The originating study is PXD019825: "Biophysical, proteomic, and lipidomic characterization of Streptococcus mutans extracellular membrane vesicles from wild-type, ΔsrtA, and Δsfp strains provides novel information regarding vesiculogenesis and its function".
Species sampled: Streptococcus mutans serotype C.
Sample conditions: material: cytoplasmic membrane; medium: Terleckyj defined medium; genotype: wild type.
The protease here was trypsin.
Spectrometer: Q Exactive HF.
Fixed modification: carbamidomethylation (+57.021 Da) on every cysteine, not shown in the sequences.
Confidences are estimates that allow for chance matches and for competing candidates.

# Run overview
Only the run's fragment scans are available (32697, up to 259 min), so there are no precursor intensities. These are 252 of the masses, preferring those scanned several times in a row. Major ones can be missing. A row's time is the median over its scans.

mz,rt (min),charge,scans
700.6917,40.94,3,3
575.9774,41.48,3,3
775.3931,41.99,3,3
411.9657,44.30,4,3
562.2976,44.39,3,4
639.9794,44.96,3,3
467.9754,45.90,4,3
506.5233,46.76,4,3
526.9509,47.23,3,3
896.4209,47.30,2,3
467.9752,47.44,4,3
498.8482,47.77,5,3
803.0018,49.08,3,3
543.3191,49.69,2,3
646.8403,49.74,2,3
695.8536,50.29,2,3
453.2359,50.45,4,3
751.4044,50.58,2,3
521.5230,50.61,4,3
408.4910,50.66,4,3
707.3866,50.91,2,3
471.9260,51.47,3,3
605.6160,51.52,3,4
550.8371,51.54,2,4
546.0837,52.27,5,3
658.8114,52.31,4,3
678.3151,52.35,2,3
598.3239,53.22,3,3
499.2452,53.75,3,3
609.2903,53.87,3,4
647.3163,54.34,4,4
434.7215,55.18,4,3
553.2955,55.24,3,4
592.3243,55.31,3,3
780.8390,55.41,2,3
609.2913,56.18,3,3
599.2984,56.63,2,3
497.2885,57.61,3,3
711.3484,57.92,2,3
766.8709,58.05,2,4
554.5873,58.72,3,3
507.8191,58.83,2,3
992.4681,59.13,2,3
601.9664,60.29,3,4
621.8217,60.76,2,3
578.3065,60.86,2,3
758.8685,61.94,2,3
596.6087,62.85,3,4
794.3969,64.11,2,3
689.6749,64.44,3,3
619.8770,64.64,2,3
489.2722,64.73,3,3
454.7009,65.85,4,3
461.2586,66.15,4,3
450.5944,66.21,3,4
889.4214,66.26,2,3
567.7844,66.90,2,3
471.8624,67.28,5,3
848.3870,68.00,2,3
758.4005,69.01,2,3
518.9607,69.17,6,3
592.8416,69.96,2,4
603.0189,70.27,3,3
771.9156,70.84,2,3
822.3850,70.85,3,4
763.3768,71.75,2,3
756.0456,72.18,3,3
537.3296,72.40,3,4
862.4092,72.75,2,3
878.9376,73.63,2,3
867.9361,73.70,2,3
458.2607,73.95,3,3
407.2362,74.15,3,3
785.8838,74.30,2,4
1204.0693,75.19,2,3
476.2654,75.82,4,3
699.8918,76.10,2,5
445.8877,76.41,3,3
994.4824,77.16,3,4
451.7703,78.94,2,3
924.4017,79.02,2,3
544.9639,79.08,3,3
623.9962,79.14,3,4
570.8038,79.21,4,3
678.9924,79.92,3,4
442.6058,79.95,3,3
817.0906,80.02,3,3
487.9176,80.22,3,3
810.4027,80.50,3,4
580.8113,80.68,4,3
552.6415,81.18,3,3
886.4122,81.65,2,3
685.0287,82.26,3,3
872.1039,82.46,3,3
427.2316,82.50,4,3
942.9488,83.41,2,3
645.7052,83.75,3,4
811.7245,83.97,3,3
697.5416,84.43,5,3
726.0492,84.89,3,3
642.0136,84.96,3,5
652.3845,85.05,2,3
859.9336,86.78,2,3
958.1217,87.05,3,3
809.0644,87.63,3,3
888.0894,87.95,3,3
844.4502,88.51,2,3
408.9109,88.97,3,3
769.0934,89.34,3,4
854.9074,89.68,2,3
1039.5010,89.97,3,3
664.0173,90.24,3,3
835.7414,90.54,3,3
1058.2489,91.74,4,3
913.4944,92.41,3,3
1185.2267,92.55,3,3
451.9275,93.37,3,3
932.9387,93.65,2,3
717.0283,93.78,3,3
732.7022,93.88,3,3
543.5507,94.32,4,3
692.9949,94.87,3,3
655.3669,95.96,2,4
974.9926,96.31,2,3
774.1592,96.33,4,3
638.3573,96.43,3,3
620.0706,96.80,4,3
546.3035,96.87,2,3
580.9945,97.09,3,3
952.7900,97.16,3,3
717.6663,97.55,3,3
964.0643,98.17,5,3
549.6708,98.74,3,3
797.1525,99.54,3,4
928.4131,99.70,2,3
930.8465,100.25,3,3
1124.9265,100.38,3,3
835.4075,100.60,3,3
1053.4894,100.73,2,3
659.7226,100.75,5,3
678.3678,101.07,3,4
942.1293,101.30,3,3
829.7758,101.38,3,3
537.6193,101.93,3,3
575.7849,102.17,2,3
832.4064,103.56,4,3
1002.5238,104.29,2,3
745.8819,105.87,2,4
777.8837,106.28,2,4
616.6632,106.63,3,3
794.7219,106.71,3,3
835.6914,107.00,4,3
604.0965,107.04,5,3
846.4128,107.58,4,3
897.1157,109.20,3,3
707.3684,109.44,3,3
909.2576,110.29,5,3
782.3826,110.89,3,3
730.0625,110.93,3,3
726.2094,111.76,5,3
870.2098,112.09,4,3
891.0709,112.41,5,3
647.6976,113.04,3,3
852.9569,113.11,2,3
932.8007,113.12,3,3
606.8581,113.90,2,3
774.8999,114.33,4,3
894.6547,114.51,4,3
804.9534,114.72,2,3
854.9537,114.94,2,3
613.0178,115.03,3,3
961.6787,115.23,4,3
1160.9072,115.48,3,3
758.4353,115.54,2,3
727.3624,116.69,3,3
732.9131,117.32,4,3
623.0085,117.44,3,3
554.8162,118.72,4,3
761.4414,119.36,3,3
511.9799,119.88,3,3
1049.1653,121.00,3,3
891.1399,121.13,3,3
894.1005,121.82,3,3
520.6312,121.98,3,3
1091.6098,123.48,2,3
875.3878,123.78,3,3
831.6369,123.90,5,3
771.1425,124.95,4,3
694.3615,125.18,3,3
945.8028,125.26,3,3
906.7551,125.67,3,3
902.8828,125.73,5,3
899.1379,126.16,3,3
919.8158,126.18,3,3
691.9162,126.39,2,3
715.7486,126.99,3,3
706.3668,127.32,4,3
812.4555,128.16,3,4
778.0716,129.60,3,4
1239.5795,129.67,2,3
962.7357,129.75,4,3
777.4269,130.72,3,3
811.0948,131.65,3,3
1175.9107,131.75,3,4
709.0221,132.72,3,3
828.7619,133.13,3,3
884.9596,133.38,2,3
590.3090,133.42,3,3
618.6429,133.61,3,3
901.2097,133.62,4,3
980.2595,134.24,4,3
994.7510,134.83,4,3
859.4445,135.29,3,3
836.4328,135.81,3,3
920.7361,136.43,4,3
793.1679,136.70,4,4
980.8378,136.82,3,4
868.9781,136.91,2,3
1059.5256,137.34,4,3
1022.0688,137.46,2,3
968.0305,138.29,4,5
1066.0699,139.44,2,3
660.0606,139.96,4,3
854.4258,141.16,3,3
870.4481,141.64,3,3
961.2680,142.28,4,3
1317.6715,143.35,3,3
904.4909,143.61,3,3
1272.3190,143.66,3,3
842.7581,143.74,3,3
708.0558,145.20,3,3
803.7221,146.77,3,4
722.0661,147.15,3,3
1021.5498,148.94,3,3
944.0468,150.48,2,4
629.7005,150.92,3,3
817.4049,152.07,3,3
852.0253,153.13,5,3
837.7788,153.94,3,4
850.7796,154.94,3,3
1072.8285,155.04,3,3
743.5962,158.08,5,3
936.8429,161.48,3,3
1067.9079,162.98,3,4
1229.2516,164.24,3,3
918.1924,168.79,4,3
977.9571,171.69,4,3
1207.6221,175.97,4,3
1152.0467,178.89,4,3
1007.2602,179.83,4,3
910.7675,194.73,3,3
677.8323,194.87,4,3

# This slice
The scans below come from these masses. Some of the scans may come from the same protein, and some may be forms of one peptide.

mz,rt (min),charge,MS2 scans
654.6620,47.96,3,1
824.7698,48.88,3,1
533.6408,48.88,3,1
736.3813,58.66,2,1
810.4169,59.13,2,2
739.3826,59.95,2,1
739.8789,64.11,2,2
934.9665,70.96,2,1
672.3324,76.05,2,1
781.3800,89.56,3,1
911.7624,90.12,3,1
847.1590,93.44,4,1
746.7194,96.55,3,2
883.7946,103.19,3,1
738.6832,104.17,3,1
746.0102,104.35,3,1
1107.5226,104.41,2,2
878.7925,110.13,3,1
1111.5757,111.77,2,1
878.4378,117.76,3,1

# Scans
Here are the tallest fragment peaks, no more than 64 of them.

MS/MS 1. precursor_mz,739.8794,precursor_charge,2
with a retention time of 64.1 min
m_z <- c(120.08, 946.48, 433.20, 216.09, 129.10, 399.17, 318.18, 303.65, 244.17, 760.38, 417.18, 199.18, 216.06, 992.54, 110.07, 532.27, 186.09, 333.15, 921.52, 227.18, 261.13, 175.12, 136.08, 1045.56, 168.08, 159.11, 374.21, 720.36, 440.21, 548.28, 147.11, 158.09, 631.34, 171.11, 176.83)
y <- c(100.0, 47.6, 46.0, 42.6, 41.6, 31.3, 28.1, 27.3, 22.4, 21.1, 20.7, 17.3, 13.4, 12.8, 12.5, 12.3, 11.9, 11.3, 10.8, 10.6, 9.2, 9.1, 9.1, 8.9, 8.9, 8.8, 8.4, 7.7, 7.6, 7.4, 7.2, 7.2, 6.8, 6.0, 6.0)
Annotation: 147.11 y1 | 318.18 y3 | 433.20 y4 | 532.27 y5 | 631.34 y6 | 760.38 y7 | 946.48 y9 | 1045.56 y10 | 186.09 b2 | 333.15 b3 | 129.10 y1-H2O | 168.08 b2-H2O | 417.18 b4-NH3 | 158.09 a2 | 120.08 F immonium
Proposed peptide: QGFTVSVEVVN[Deamidated]GNK (prob. 98%)

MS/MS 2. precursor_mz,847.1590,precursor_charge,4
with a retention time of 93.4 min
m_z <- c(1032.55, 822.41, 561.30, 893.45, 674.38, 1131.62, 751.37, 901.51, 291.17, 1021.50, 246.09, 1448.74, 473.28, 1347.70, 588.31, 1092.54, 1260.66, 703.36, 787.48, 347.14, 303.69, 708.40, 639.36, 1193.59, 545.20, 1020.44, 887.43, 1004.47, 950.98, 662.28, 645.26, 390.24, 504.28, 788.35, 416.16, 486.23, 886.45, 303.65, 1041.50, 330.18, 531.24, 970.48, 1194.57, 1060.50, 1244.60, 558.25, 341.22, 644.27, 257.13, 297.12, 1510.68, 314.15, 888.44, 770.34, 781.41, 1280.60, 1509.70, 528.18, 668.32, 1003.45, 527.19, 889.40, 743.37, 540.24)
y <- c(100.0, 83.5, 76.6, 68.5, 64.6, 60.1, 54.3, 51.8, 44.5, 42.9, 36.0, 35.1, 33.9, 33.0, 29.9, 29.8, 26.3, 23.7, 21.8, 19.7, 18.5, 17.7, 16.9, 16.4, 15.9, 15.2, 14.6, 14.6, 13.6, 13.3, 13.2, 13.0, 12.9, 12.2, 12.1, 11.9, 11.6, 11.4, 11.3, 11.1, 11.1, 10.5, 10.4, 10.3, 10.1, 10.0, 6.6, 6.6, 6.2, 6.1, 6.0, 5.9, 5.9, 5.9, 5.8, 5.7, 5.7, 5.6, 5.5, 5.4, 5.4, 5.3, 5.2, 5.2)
Annotation: 473.28 y4 | 588.31 y5 | 751.37 y6 | 822.41 y7 | 893.45 y8 | 1021.50 y9 | 1092.54 y10 | 1193.59 y11 | 1280.60 y12 | 1509.70 y14 | 330.18 b3 | 788.35 b8 | 887.43 b9 | 1244.60 b13 | 1004.47 y9-NH3 | 770.34 b8-H2O | 970.48 b10-H2O | 1041.50 b11-H2O | 257.13 int AGQ | 314.15 int GQQ | 341.22 int QLV
Proposed peptide: VMVSAGDQVTAGQQLVQYDNSTAQAAYDQAVR picked at isotope +1 (prob. 85%); other (prob. 15%)

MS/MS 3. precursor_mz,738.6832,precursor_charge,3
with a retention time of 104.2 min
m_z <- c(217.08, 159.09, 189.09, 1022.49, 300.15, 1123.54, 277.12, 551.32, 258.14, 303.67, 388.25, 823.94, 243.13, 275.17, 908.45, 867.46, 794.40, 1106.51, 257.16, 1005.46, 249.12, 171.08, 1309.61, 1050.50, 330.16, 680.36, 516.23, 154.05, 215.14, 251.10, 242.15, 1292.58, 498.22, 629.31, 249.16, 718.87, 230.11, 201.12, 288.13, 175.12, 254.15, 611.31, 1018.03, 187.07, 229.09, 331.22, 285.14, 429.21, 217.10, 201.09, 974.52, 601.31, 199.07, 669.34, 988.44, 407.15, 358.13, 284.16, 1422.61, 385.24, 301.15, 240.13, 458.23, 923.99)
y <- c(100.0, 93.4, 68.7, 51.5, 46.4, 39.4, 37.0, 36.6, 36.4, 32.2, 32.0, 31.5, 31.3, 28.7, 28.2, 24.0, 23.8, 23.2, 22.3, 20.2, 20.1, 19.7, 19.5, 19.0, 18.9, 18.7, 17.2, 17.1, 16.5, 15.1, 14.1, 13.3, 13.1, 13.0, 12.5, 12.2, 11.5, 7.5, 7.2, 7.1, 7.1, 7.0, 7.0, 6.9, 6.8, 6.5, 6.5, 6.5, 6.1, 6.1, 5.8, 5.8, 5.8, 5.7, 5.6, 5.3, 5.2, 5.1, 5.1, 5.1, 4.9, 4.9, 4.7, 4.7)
Annotation: 275.17 y2 | 388.25 y3 | 551.32 y4 | 680.36 y5 | 794.40 y6 | 908.45 y7 | 1022.49 y8 | 1123.54 y9 | 1309.61 y10 | 217.08 b2 | 330.16 b3 | 516.23 b5 | 629.31 b6 | 257.16 y2-H2O | 258.14 y2-NH3 | 1005.46 y8-NH3 | 1106.51 y9-NH3 | 1292.58 y10-NH3 | 199.07 b2-H2O | 498.22 b5-H2O | 611.31 b6-H2O | 189.09 a2 | 187.07 int EG | 215.14 int EI-CO | 229.09 int NN | 242.15 int LQ | 243.13 int EI | 249.12 int FE-CO | 277.12 int FE | 288.13 int WT | 300.15 int IEG | 358.13 int NNE | 407.15 int NEY | 159.09 W immonium
Proposed peptide: SEIEGIFEWTNNNEYLQK (prob. 99%)

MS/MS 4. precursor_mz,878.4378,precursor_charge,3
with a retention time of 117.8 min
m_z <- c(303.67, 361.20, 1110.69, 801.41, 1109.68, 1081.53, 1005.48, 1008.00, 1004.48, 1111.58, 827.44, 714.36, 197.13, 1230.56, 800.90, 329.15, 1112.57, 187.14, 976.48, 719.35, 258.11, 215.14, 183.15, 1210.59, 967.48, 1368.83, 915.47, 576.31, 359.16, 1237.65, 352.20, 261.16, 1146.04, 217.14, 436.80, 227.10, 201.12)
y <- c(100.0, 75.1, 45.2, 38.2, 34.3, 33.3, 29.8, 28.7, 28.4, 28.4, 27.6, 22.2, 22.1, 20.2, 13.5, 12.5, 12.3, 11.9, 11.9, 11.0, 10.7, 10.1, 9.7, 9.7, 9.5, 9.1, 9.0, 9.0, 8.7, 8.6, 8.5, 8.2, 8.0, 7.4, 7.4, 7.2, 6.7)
Annotation: 361.20 y2 | 1230.56 y10 | 800.90 y13++ | 1008.00 y16++ | 1081.53 y17++ | 215.14 b2 | 197.13 b2-H2O | 187.14 a2
Proposed peptide: LTEQFWLDTRIPLSNDLDDWR (prob. 90%)

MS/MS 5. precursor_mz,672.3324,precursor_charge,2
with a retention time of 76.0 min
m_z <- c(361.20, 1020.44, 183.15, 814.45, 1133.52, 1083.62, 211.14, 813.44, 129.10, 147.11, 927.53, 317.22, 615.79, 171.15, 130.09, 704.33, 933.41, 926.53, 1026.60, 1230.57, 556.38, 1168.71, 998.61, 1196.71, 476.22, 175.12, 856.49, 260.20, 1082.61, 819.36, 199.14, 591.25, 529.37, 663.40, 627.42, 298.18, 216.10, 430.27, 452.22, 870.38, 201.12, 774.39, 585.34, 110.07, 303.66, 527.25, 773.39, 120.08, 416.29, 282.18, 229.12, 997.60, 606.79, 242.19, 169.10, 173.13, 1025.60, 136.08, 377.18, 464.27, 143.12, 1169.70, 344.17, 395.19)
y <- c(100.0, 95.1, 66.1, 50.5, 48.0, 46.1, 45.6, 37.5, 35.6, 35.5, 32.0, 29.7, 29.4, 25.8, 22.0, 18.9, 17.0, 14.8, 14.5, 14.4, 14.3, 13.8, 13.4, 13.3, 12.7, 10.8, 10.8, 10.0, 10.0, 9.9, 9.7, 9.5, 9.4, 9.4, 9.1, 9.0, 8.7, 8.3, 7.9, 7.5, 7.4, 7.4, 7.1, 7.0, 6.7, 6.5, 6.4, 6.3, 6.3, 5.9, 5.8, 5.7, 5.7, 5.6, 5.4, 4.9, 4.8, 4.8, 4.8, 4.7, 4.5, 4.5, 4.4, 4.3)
Annotation: 175.12 y1 | 361.20 y2 | 476.22 y3 | 591.25 y4 | 704.33 y5 | 819.36 y6 | 933.41 y7 | 1020.44 y8 | 1133.52 y9 | 1230.57 y10 | 615.79 y10++ | 211.14 b2 | 344.17 y2-NH3 | 606.79 y10-H2O++ | 183.15 a2 | 173.13 int LS-CO | 201.12 int LS | 229.12 int DL | 298.18 int PLS | 527.25 int PLSND
Proposed peptide: IPLSNDLDDWR (prob. 99%)
Looks chimeric with: RVTEVLDLVGLK, charge 2, m/z 671.41; its peaks: 147.11 y1 | 260.20 y2 | 317.22 y3 | 416.29 y4 | 529.37 y5 | 585.34 b5 | 813.44 b7 | 926.53 b8 | 1025.60 b9 | 1082.61 b10

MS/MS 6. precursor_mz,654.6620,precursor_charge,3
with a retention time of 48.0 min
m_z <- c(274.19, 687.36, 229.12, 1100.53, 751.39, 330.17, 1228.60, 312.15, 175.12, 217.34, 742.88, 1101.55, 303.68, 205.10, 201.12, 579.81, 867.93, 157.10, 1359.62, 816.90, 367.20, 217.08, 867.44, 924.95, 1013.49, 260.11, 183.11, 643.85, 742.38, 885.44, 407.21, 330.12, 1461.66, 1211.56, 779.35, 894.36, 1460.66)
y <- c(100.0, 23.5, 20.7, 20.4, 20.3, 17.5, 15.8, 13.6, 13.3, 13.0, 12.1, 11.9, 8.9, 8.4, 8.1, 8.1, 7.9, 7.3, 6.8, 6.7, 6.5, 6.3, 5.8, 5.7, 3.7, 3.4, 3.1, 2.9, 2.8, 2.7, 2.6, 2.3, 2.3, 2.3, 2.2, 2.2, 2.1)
Annotation: 175.12 y1 | 274.19 y2 | 579.81 y11++ | 643.85 y12++ | 687.36 y13++ | 751.39 y14++ | 816.90 y15++ | 867.44 y16++ | 924.95 y17++ | 229.12 b2 | 330.17 b3 | 742.38 y14-H2O++ | 742.88 y14-NH3++ | 312.15 b3-H2O | 201.12 a2 | 157.10 int GV | 217.08 int DT | 260.11 int MQ
Proposed peptide: LDTMQSQSGVEAIRGDVR (prob. 99%)

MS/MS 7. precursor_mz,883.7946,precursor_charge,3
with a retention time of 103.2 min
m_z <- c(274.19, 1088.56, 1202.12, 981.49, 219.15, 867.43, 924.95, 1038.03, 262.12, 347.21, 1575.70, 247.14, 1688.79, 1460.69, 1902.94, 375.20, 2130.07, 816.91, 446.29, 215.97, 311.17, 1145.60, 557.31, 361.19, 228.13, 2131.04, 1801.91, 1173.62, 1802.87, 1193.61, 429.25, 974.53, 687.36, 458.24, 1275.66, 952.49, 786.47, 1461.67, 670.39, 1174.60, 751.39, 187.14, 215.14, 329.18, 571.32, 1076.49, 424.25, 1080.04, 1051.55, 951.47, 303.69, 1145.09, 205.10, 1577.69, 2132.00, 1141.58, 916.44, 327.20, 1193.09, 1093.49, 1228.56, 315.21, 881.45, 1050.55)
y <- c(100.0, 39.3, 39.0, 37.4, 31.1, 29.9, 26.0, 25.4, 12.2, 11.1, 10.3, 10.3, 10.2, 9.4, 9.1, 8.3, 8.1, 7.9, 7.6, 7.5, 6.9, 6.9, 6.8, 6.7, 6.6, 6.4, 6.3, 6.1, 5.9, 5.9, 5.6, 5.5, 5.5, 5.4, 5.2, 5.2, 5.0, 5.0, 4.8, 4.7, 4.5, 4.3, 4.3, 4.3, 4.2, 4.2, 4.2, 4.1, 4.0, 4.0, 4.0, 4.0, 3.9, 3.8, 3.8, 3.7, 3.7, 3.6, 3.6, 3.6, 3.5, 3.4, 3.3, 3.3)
Relative to scan 6, this peptide measures about 687.40 Da heavier. The peaks in common include that scan's y2, y13++, y14++, y15++, y16++ and y17++.
Annotation: 274.19 y2 | 786.47 y7 | 687.36 y13++ | 751.39 y14++ | 816.91 y15++ | 867.43 y16++ | 924.95 y17++ | 981.49 y18++ | 1038.03 y19++ | 1088.56 y20++ | 1145.09 y21++ | 1173.62 y22++ | 1202.12 y23++ | 1275.66 y24++ | 247.14 b2 | 361.19 b4 | 1141.58 y11-NH3 | 916.44 y17-NH3++ | 1080.04 y20-NH3++ | 1193.61 y23-NH3++ | 557.31 b6-H2O | 670.39 b7-H2O | 219.15 a2 | 187.14 int LT-CO | 205.10 int FG | 215.14 int LT | 228.13 int GGL | 262.12 int FGG | 329.18 int GGLT | 375.20 int FGGL
Proposed peptide: VFGGLTLLDTMQSQSGVEAIRGDVR (prob. 99%)

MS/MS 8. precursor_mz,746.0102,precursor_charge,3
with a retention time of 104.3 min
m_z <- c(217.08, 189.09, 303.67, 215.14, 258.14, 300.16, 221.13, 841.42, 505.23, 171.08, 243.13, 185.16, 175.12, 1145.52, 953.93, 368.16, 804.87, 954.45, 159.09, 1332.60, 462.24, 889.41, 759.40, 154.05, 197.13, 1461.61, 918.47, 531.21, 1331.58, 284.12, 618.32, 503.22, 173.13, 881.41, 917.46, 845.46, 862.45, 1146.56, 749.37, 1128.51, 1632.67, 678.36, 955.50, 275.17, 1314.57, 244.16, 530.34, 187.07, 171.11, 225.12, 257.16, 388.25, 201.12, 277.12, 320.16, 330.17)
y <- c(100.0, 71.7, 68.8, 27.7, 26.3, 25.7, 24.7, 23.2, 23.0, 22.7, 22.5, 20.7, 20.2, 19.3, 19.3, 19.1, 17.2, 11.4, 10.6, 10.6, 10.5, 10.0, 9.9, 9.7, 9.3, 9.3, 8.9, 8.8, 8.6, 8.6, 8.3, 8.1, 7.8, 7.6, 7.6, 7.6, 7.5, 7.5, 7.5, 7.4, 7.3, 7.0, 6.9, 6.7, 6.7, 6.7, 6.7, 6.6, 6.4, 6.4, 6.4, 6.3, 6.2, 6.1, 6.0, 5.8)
Annotation: 275.17 y2 | 388.25 y3 | 1145.52 y9 | 889.41 y14++ | 953.93 y15++ | 217.08 b2 | 330.17 b3 | 257.16 y2-H2O | 258.14 y2-NH3 | 1314.57 y10-NH3 | 189.09 a2 | 300.16 int IEG | 159.09 W immonium
Proposed peptide: SEIEGIFEWTNNNEYLQK and a sodium ion in place of a proton (+21.982 Da), position not fixed by the fragments (prob. 40%); other (prob. 60%)

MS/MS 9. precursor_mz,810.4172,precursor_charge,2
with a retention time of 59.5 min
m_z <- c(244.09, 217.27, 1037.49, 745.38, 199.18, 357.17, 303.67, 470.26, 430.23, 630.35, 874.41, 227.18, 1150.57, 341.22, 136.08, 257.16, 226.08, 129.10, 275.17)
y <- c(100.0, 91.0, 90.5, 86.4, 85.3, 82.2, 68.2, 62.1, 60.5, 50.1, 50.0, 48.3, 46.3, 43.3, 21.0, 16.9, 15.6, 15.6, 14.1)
Annotation: 275.17 y2 | 630.35 y6 | 745.38 y7 | 1037.49 y9 | 1150.57 y10 | 227.18 b2 | 341.22 b3 | 470.26 b4 | 129.10 y1-H2O | 257.16 y2-H2O | 199.18 a2 | 226.08 int NE-H2O | 244.09 int NE | 357.17 int INE | 136.08 Y immonium
Proposed peptide: IINEIYEN[Deamidated]GNALQK (prob. 98%)

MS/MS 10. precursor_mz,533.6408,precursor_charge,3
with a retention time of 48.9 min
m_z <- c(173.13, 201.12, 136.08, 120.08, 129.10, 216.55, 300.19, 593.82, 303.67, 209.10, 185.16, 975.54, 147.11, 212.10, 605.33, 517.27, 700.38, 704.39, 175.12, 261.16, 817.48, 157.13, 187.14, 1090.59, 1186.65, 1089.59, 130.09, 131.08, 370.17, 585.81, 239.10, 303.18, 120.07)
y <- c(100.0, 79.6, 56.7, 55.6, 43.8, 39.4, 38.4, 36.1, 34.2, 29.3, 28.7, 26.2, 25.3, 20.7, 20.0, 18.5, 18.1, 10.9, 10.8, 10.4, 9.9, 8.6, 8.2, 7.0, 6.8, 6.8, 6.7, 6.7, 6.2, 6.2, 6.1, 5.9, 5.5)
Annotation: 147.11 y1 | 261.16 y2 | 131.08 y2++ | 605.33 y5 | 704.39 y6 | 817.48 y7 | 975.54 y9 | 1089.59 y10 | 1186.65 y11 | 593.82 y11++ | 201.12 b2 | 300.19 b3 | 129.10 y1-H2O | 130.09 y1-NH3 | 173.13 a2 | 212.10 int PN | 370.17 int PNSA | 1090.59 y10 M+1
Proposed peptide: SLVIPNSALVTKDNK (prob. 99%)

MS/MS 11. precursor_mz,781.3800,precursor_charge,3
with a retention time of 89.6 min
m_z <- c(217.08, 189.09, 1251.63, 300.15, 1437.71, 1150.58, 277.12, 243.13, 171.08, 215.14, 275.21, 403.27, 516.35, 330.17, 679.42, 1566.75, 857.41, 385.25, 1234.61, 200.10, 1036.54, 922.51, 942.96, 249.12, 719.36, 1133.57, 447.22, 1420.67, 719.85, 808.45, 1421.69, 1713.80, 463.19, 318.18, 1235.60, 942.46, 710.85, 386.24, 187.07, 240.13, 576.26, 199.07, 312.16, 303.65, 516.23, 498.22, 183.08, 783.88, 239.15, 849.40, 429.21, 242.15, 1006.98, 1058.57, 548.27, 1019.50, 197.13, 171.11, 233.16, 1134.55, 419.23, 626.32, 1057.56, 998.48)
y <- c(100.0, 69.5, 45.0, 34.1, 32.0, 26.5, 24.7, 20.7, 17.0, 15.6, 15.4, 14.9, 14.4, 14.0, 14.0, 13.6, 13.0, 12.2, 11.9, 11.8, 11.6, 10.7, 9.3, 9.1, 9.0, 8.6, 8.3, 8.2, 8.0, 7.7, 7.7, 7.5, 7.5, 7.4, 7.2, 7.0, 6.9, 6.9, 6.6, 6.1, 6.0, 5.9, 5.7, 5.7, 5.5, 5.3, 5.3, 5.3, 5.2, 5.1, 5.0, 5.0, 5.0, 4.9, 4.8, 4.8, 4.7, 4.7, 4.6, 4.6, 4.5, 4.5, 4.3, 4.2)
Compared with scan 3, the neutral mass is about 128.09 Da heavier. Recurring here: scan 3's b2, b3 and b5. Shifted by that mass: scan 3's y2 to 403.27 (y3 here), y3 to 516.35 (y4 here), y4 to 679.42 (y5 here), y5 to 808.45 (y6 here), y6 to 922.51 (y7 here).
Annotation: 275.21 y2 | 403.27 y3 | 516.35 y4 | 679.42 y5 | 808.45 y6 | 922.51 y7 | 1036.54 y8 | 1150.58 y9 | 1251.63 y10 | 626.32 y10++ | 1437.71 y11 | 719.36 y11++ | 1566.75 y12 | 783.88 y12++ | 1713.80 y13 | 857.41 y13++ | 942.46 y15++ | 1006.98 y16++ | 217.08 b2 | 330.17 b3 | 516.23 b5 | 386.24 y3-NH3 | 1019.50 y8-NH3 | 1133.57 y9-NH3 | 1234.61 y10-NH3 | 710.85 y11-NH3++ | 998.48 y16-NH3++ | 199.07 b2-H2O | 312.16 b3-H2O | 498.22 b5-H2O | 189.09 a2 | 171.11 int GI | 187.07 int EG | 215.14 int EI-CO | 242.15 int LQ | 243.13 int EI | 249.12 int FE-CO | 277.12 int FE | 300.15 int IEG | 318.18 int GIF | 447.22 int EGIF | 942.96 y15++ M+1
Proposed peptide: SEIEGIFEWTNNNEYLQKK (prob. 99%)

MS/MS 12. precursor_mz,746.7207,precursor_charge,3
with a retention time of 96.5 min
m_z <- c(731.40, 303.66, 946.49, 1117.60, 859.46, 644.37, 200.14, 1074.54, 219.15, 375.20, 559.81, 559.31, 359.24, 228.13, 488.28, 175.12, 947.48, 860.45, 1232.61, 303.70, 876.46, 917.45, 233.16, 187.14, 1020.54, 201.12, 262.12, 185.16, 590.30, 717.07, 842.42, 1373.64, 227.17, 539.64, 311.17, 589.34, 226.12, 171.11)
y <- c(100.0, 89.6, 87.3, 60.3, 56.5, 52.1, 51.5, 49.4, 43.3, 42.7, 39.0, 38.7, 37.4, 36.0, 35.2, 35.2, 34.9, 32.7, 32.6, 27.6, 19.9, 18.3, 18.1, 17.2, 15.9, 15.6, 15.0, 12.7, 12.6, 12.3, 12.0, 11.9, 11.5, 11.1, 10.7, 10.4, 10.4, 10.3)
Annotation: 175.12 y1 | 359.24 y3 | 488.28 y4 | 644.37 y6 | 731.40 y7 | 859.46 y8 | 946.49 y9 | 1074.54 y10 | 219.15 a2 | 171.11 int GL | 227.17 int LL | 228.13 int GGL | 262.12 int FGG | 375.20 int FGGL
Proposed peptide: VFGGLTLLDTM[Oxidation]QSQSGVEAIR (prob. 90%)

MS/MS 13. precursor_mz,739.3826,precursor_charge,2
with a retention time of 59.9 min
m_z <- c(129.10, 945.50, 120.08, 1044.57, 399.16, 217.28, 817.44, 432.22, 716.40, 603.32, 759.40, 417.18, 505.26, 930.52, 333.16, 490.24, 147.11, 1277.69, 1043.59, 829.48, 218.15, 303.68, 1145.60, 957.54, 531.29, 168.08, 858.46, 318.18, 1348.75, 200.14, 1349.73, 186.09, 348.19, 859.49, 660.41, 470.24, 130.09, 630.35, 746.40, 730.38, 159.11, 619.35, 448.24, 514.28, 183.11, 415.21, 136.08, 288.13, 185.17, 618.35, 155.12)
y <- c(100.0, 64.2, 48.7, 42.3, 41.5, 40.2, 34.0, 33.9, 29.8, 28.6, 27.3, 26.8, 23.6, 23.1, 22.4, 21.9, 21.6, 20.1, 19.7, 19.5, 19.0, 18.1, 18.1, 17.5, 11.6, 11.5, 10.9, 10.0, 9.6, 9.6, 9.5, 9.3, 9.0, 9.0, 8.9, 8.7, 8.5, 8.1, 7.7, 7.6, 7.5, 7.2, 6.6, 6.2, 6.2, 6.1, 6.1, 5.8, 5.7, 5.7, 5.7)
Against scan 1, this peptide measures about 0.99 Da lighter. The peaks in common include that scan's b2, b3, y1 and y3. Moved by the same mass: that scan's y4 to 432.22, y5 to 531.29, y6 to 630.35, y7 to 759.40, y9 to 945.50.
Annotation: 147.11 y1 | 318.18 y3 | 432.22 y4 | 531.29 y5 | 630.35 y6 | 759.40 y7 | 858.46 y8 | 945.50 y9 | 1044.57 y10 | 1145.60 y11 | 186.09 b2 | 333.16 b3 | 129.10 y1-H2O | 130.09 y1-NH3 | 514.28 y10-NH3++ | 168.08 b2-H2O | 417.18 b4-NH3 | 730.38 p-H2O++ | 348.19 int FTV | 120.08 F immonium
Proposed peptide: QGFTVSVEVVNGNK (prob. 99%)

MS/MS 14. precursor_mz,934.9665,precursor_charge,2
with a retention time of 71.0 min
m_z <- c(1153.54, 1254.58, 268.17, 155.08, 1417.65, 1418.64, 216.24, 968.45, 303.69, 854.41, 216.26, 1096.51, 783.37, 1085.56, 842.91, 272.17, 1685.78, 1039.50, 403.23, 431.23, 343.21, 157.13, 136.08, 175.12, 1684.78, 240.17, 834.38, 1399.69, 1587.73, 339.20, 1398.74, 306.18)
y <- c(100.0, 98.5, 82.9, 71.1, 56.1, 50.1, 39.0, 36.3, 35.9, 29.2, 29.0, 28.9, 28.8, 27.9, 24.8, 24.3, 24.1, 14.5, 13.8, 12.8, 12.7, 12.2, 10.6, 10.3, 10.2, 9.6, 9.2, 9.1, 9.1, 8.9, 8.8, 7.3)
Annotation: 175.12 y1 | 272.17 y2 | 343.21 y3 | 783.37 y7 | 854.41 y8 | 968.45 y9 | 1039.50 y10 | 1096.51 y11 | 1153.54 y12 | 1254.58 y13 | 1417.65 y14 | 1587.73 y16 | 1684.78 y17 | 842.91 y17++ | 339.20 b4 | 834.38 y17-NH3++ | 157.13 a2 | 155.08 int PG | 268.17 int IPG | 431.23 int PGLY | 136.08 Y immonium
Proposed peptide: AIPGLYTGGANAGGYYAPR (prob. 99%)

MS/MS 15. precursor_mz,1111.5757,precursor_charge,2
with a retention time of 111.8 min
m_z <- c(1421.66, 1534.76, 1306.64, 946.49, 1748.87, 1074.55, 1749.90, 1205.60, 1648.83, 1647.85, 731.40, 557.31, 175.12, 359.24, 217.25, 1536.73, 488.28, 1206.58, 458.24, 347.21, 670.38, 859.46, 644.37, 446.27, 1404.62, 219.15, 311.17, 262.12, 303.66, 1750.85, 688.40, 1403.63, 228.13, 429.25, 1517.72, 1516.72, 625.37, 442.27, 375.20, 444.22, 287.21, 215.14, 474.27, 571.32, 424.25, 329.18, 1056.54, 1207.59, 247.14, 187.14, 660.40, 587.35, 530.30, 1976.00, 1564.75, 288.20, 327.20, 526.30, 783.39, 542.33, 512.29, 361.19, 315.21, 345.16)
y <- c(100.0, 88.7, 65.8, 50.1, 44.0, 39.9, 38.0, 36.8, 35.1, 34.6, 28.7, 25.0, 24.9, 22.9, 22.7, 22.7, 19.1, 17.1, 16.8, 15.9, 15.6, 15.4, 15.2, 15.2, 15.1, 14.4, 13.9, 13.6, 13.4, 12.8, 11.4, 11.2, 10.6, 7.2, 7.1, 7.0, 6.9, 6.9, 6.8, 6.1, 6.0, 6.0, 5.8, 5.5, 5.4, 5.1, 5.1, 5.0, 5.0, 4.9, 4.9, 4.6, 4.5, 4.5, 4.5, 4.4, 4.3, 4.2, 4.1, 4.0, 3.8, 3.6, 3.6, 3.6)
Compared with scan 12, this peptide measures about 16.00 Da lighter. Recurring here: scan 12's y1, y3, y4, y6, y7, y8, y9 and y10.
Annotation: 175.12 y1 | 288.20 y2 | 359.24 y3 | 488.28 y4 | 587.35 y5 | 644.37 y6 | 731.40 y7 | 859.46 y8 | 946.49 y9 | 1074.55 y10 | 1205.60 y11 | 1306.64 y12 | 1421.66 y13 | 1534.76 y14 | 1647.85 y15 | 1748.87 y16 | 1976.00 y19 | 247.14 b2 | 361.19 b4 | 474.27 b5 | 688.40 b7 | 1056.54 y10-H2O | 1403.63 y13-H2O | 1404.62 y13-NH3 | 1516.72 y14-H2O | 1517.72 y14-NH3 | 557.31 b6-H2O | 670.38 b7-H2O | 219.15 a2 | 446.27 a5 | 660.40 a7 | 187.14 int LT-CO | 215.14 int LT | 228.13 int GGL | 262.12 int FGG | 329.18 int GGLT | 375.20 int FGGL
Proposed peptide: VFGGLTLLDTMQSQSGVEAIR (prob. 99%)

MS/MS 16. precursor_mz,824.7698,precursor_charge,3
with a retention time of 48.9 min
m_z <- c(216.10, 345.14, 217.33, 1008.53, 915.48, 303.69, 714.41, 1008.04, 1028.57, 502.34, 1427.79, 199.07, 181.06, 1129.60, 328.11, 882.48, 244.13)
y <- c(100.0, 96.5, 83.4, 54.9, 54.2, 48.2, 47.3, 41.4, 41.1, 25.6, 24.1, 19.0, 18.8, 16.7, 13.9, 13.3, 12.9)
Annotation: 502.34 y4 | 714.41 y6 | 915.48 y8 | 1028.57 y9 | 1427.79 y13 | 1008.04 y19++ | 216.10 b2 | 345.14 b3 | 199.07 b2-NH3 | 328.11 b3-NH3 | 244.13 int DK
Proposed peptide: SQEISSGLDKGQTIISNPDKNLK (prob. 90%)

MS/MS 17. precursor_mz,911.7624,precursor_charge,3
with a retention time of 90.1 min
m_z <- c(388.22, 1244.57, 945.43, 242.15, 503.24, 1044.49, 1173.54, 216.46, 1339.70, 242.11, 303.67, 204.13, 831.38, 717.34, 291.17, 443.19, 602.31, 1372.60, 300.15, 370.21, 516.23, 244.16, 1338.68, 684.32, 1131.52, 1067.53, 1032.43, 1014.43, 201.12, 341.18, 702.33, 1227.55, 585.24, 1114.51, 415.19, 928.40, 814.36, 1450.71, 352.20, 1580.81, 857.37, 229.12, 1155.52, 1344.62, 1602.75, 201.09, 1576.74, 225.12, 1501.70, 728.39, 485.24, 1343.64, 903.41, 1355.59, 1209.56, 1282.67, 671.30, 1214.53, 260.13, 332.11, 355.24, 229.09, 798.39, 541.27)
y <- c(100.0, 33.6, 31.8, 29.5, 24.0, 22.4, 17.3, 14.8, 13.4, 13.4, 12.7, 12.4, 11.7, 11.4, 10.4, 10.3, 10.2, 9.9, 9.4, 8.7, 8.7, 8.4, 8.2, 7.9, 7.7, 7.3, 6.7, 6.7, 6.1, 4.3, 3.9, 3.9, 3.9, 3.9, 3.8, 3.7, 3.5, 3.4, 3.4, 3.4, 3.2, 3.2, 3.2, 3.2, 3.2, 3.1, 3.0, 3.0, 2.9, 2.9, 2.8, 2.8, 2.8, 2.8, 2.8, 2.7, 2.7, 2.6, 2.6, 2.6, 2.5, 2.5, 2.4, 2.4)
Annotation: 204.13 y2 | 291.17 y3 | 388.22 y4 | 503.24 y5 | 602.31 y6 | 717.34 y7 | 831.38 y8 | 945.43 y9 | 1044.49 y10 | 1173.54 y11 | 1244.57 y12 | 1343.64 y13 | 1501.70 y15 | 1602.75 y16 | 300.15 b3 | 415.19 b4 | 516.23 b5 | 702.33 b7 | 903.41 b9 | 1032.43 b10 | 1131.52 b11 | 370.21 y4-H2O | 485.24 y5-H2O | 814.36 y8-NH3 | 928.40 y9-NH3 | 1155.52 y11-H2O | 1227.55 y12-NH3 | 585.24 b6-H2O | 684.32 b7-H2O | 1014.43 b10-H2O | 1214.53 b12-H2O | 1372.60 b14-H2O | 201.09 int AE | 201.12 int VT | 229.09 int NN | 229.12 int LD | 242.11 int PSG | 260.13 int TGT | 332.11 int DDT | 443.19 int VNND
Proposed peptide: ALDDTSVNSEVTGTVAEVNNDVDPSGK (prob. 99%)

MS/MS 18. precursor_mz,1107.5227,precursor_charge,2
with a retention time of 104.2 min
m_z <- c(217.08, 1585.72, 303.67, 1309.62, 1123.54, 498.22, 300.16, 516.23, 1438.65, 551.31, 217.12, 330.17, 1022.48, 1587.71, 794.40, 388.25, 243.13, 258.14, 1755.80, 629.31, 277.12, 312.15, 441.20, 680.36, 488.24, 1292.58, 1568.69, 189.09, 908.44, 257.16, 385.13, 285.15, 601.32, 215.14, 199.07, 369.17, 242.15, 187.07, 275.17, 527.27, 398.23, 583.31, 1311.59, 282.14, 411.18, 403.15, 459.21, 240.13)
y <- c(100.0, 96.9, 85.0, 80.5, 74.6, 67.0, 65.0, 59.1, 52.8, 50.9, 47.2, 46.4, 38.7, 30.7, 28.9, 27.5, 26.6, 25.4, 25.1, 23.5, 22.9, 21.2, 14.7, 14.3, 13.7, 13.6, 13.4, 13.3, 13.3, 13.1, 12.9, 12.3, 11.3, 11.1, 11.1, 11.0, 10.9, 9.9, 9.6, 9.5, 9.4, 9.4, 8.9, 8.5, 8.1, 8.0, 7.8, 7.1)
Same neutral mass as scan 3, at another charge and at about the same time. The peaks in common include scan 3's y3, y4, y5, y6, y7, y8, y9 and y10.
Annotation: 275.17 y2 | 388.25 y3 | 551.31 y4 | 680.36 y5 | 794.40 y6 | 908.44 y7 | 1022.48 y8 | 1123.54 y9 | 1309.62 y10 | 1438.65 y11 | 1585.72 y12 | 217.08 b2 | 330.17 b3 | 459.21 b4 | 516.23 b5 | 629.31 b6 | 257.16 y2-H2O | 258.14 y2-NH3 | 1292.58 y10-NH3 | 1568.69 y12-NH3 | 199.07 b2-H2O | 312.15 b3-H2O | 441.20 b4-H2O | 498.22 b5-H2O | 189.09 a2 | 187.07 int EG | 215.14 int EI-CO | 242.15 int LQ | 243.13 int EI | 277.12 int FE | 282.14 int IEG-H2O | 300.16 int IEG
Proposed peptide: SEIEGIFEWTNNNEYLQK (prob. 99%)

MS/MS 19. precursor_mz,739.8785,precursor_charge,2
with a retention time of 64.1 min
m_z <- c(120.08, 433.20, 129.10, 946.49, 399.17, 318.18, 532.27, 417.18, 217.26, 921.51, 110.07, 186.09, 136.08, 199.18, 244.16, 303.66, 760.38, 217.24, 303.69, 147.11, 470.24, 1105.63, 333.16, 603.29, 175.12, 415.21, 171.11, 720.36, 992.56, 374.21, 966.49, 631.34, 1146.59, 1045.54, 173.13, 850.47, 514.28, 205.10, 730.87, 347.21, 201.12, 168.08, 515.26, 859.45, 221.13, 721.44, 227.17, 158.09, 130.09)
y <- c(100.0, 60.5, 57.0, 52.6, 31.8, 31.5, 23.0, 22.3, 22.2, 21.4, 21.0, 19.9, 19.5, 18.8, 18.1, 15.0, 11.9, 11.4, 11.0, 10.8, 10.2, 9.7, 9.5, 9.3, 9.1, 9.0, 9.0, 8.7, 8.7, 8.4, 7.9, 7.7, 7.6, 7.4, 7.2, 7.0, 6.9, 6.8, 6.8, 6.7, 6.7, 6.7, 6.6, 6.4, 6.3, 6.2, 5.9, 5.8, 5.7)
The same precursor as scan 1 and at about the same time. The peaks in common include scan 1's y1, y3, y4, y5, y6, y7, y9 and y10.
Annotation: 147.11 y1 | 318.18 y3 | 433.20 y4 | 532.27 y5 | 631.34 y6 | 760.38 y7 | 859.45 y8 | 946.49 y9 | 1045.54 y10 | 1146.59 y11 | 186.09 b2 | 333.16 b3 | 129.10 y1-H2O | 130.09 y1-NH3 | 514.28 y10-H2O++ | 168.08 b2-H2O | 417.18 b4-NH3 | 515.26 b5-H2O | 158.09 a2 | 730.87 p-H2O++ | 173.13 int TV-CO | 201.12 int TV | 205.10 int GF | 120.08 F immonium
Proposed peptide: QGFTVSVEVVN[Deamidated]GNK (prob. 98%)

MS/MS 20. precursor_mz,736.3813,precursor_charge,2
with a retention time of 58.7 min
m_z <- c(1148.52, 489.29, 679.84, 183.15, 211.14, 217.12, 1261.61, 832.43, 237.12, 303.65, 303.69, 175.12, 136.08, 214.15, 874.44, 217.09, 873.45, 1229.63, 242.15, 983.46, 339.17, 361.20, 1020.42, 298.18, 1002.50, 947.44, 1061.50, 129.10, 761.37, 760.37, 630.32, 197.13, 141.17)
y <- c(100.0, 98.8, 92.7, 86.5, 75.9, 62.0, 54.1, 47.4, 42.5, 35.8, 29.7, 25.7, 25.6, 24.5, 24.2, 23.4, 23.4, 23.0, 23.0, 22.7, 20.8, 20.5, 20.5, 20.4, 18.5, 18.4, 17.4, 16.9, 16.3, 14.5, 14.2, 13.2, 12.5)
Relative to scan 5, this peptide measures about 128.10 Da heavier. Shared peaks include scan 5's b2. Moved by the same mass: that scan's y2 to 489.29 (y3 here), y5 to 832.43 (y6 here), y6 to 947.44 (y7 here), y7 to 1061.50 (y8 here), y8 to 1148.52 (y9 here).
Annotation: 489.29 y3 | 832.43 y6 | 947.44 y7 | 1061.50 y8 | 1148.52 y9 | 1261.61 y10 | 679.84 y11++ | 211.14 b2 | 983.46 b9 | 129.10 y1-H2O | 183.15 a2 | 298.18 int PLS
Proposed peptide: IPLSNDLDDWRK (prob. 99%)

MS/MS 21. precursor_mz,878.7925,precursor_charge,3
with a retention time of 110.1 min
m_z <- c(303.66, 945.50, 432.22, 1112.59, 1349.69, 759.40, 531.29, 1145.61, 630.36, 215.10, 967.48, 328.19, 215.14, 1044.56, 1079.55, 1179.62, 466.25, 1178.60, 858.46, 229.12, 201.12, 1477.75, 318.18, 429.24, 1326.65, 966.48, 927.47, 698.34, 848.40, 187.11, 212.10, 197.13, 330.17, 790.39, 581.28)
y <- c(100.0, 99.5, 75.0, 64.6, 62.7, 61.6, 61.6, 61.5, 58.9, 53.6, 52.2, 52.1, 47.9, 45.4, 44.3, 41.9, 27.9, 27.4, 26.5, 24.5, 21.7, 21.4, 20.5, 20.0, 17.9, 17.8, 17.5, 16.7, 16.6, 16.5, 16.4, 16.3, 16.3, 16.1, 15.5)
Relative to scan 13, this peptide measures about 1156.61 Da heavier. Shared peaks include that scan's y4, y5, y6, y7, y8, y9, y10 and y11.
Annotation: 318.18 y3 | 432.22 y4 | 531.29 y5 | 630.36 y6 | 759.40 y7 | 858.46 y8 | 945.50 y9 | 1044.56 y10 | 1145.61 y11 | 1349.69 y13 | 1477.75 y14 | 215.10 b2 | 328.19 b3 | 429.24 b4 | 927.47 y9-H2O | 1178.60 b23-H2O++ | 187.11 a2 | 197.13 int LT-H2O | 201.12 int TV | 215.14 int LT | 229.12 int DL | 330.17 int DLT
Proposed peptide: VDLTSDIGDLKQGFTVSVEVVNGNK (prob. 99%)

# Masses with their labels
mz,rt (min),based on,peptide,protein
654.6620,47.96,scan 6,LDTMQSQSGVEAIRGDVR,nrdG
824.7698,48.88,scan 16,SQEISSGLDKGQTIISNPDKNLK,Efflux RND transporter periplasmic adaptor subunit (A0AAX1K4G5)
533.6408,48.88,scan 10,SLVIPNSALVTKDNK,Efflux RND transporter periplasmic adaptor subunit (A0AAX1K4G5)
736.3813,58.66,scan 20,IPLSNDLDDWRK,nrdG
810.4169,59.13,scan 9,IINEIYEN[Deamidated]GNALQK,nrdG
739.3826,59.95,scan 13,QGFTVSVEVVNGNK,Efflux RND transporter periplasmic adaptor subunit (A0AAX1K4G5)
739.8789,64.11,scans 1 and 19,QGFTVSVEVVN[Deamidated]GNK,Efflux RND transporter periplasmic adaptor subunit (A0AAX1K4G5)
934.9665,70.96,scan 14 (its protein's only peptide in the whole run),AIPGLYTGGANAGGYYAPR,Putative reductase (A0A0A1H7R0) (rests on one peptide)
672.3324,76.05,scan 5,IPLSNDLDDWR,nrdG
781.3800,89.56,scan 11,SEIEGIFEWTNNNEYLQKK,nrdG
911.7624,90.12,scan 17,ALDDTSVNSEVTGTVAEVNNDVDPSGK,Efflux RND transporter periplasmic adaptor subunit (A0AAX1K4G5)
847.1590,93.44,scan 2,VMVSAGDQVTAGQQLVQYDNSTAQAAYDQAVR picked at isotope +1,Efflux RND transporter periplasmic adaptor subunit (A0AAX1K4G5)
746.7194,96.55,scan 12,VFGGLTLLDTM[Oxidation]QSQSGVEAIR,nrdG
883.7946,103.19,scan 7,VFGGLTLLDTMQSQSGVEAIRGDVR,nrdG
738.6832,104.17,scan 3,SEIEGIFEWTNNNEYLQK,nrdG
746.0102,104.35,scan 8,SEIEGIFEWTNNNEYLQK with a sodium ion in place of a proton (+21.982 Da) (unlocalised) (only a guess),"nrdG, if the peptide is right"
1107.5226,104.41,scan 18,SEIEGIFEWTNNNEYLQK,nrdG
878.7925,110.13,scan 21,VDLTSDIGDLKQGFTVSVEVVNGNK,Efflux RND transporter periplasmic adaptor subunit (A0AAX1K4G5)
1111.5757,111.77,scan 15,VFGGLTLLDTMQSQSGVEAIR,nrdG
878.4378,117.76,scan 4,LTEQFWLDTRIPLSNDLDDWR,nrdG

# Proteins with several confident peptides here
- Scans 1, 2, 10, 13, 16, 17, 19 and 21: 6 peptides of Efflux RND transporter periplasmic adaptor subunit (IGS65_003825, A0AAX1K4G5). These scans cover residues 88-119, 217-243, 329-368 and 395-417 of its 433 residues.
- Scans 3, 4, 5, 6, 7, 9, 11, 12, 15, 18 and 20: 9 peptides of Ribonucleoside-diphosphate reductase subunit beta (nrdG, Q8DV43). These scans cover residues 25-46, 58-82, 115-133 and 136-149 of its 319 residues. Scan 8 may belong here too.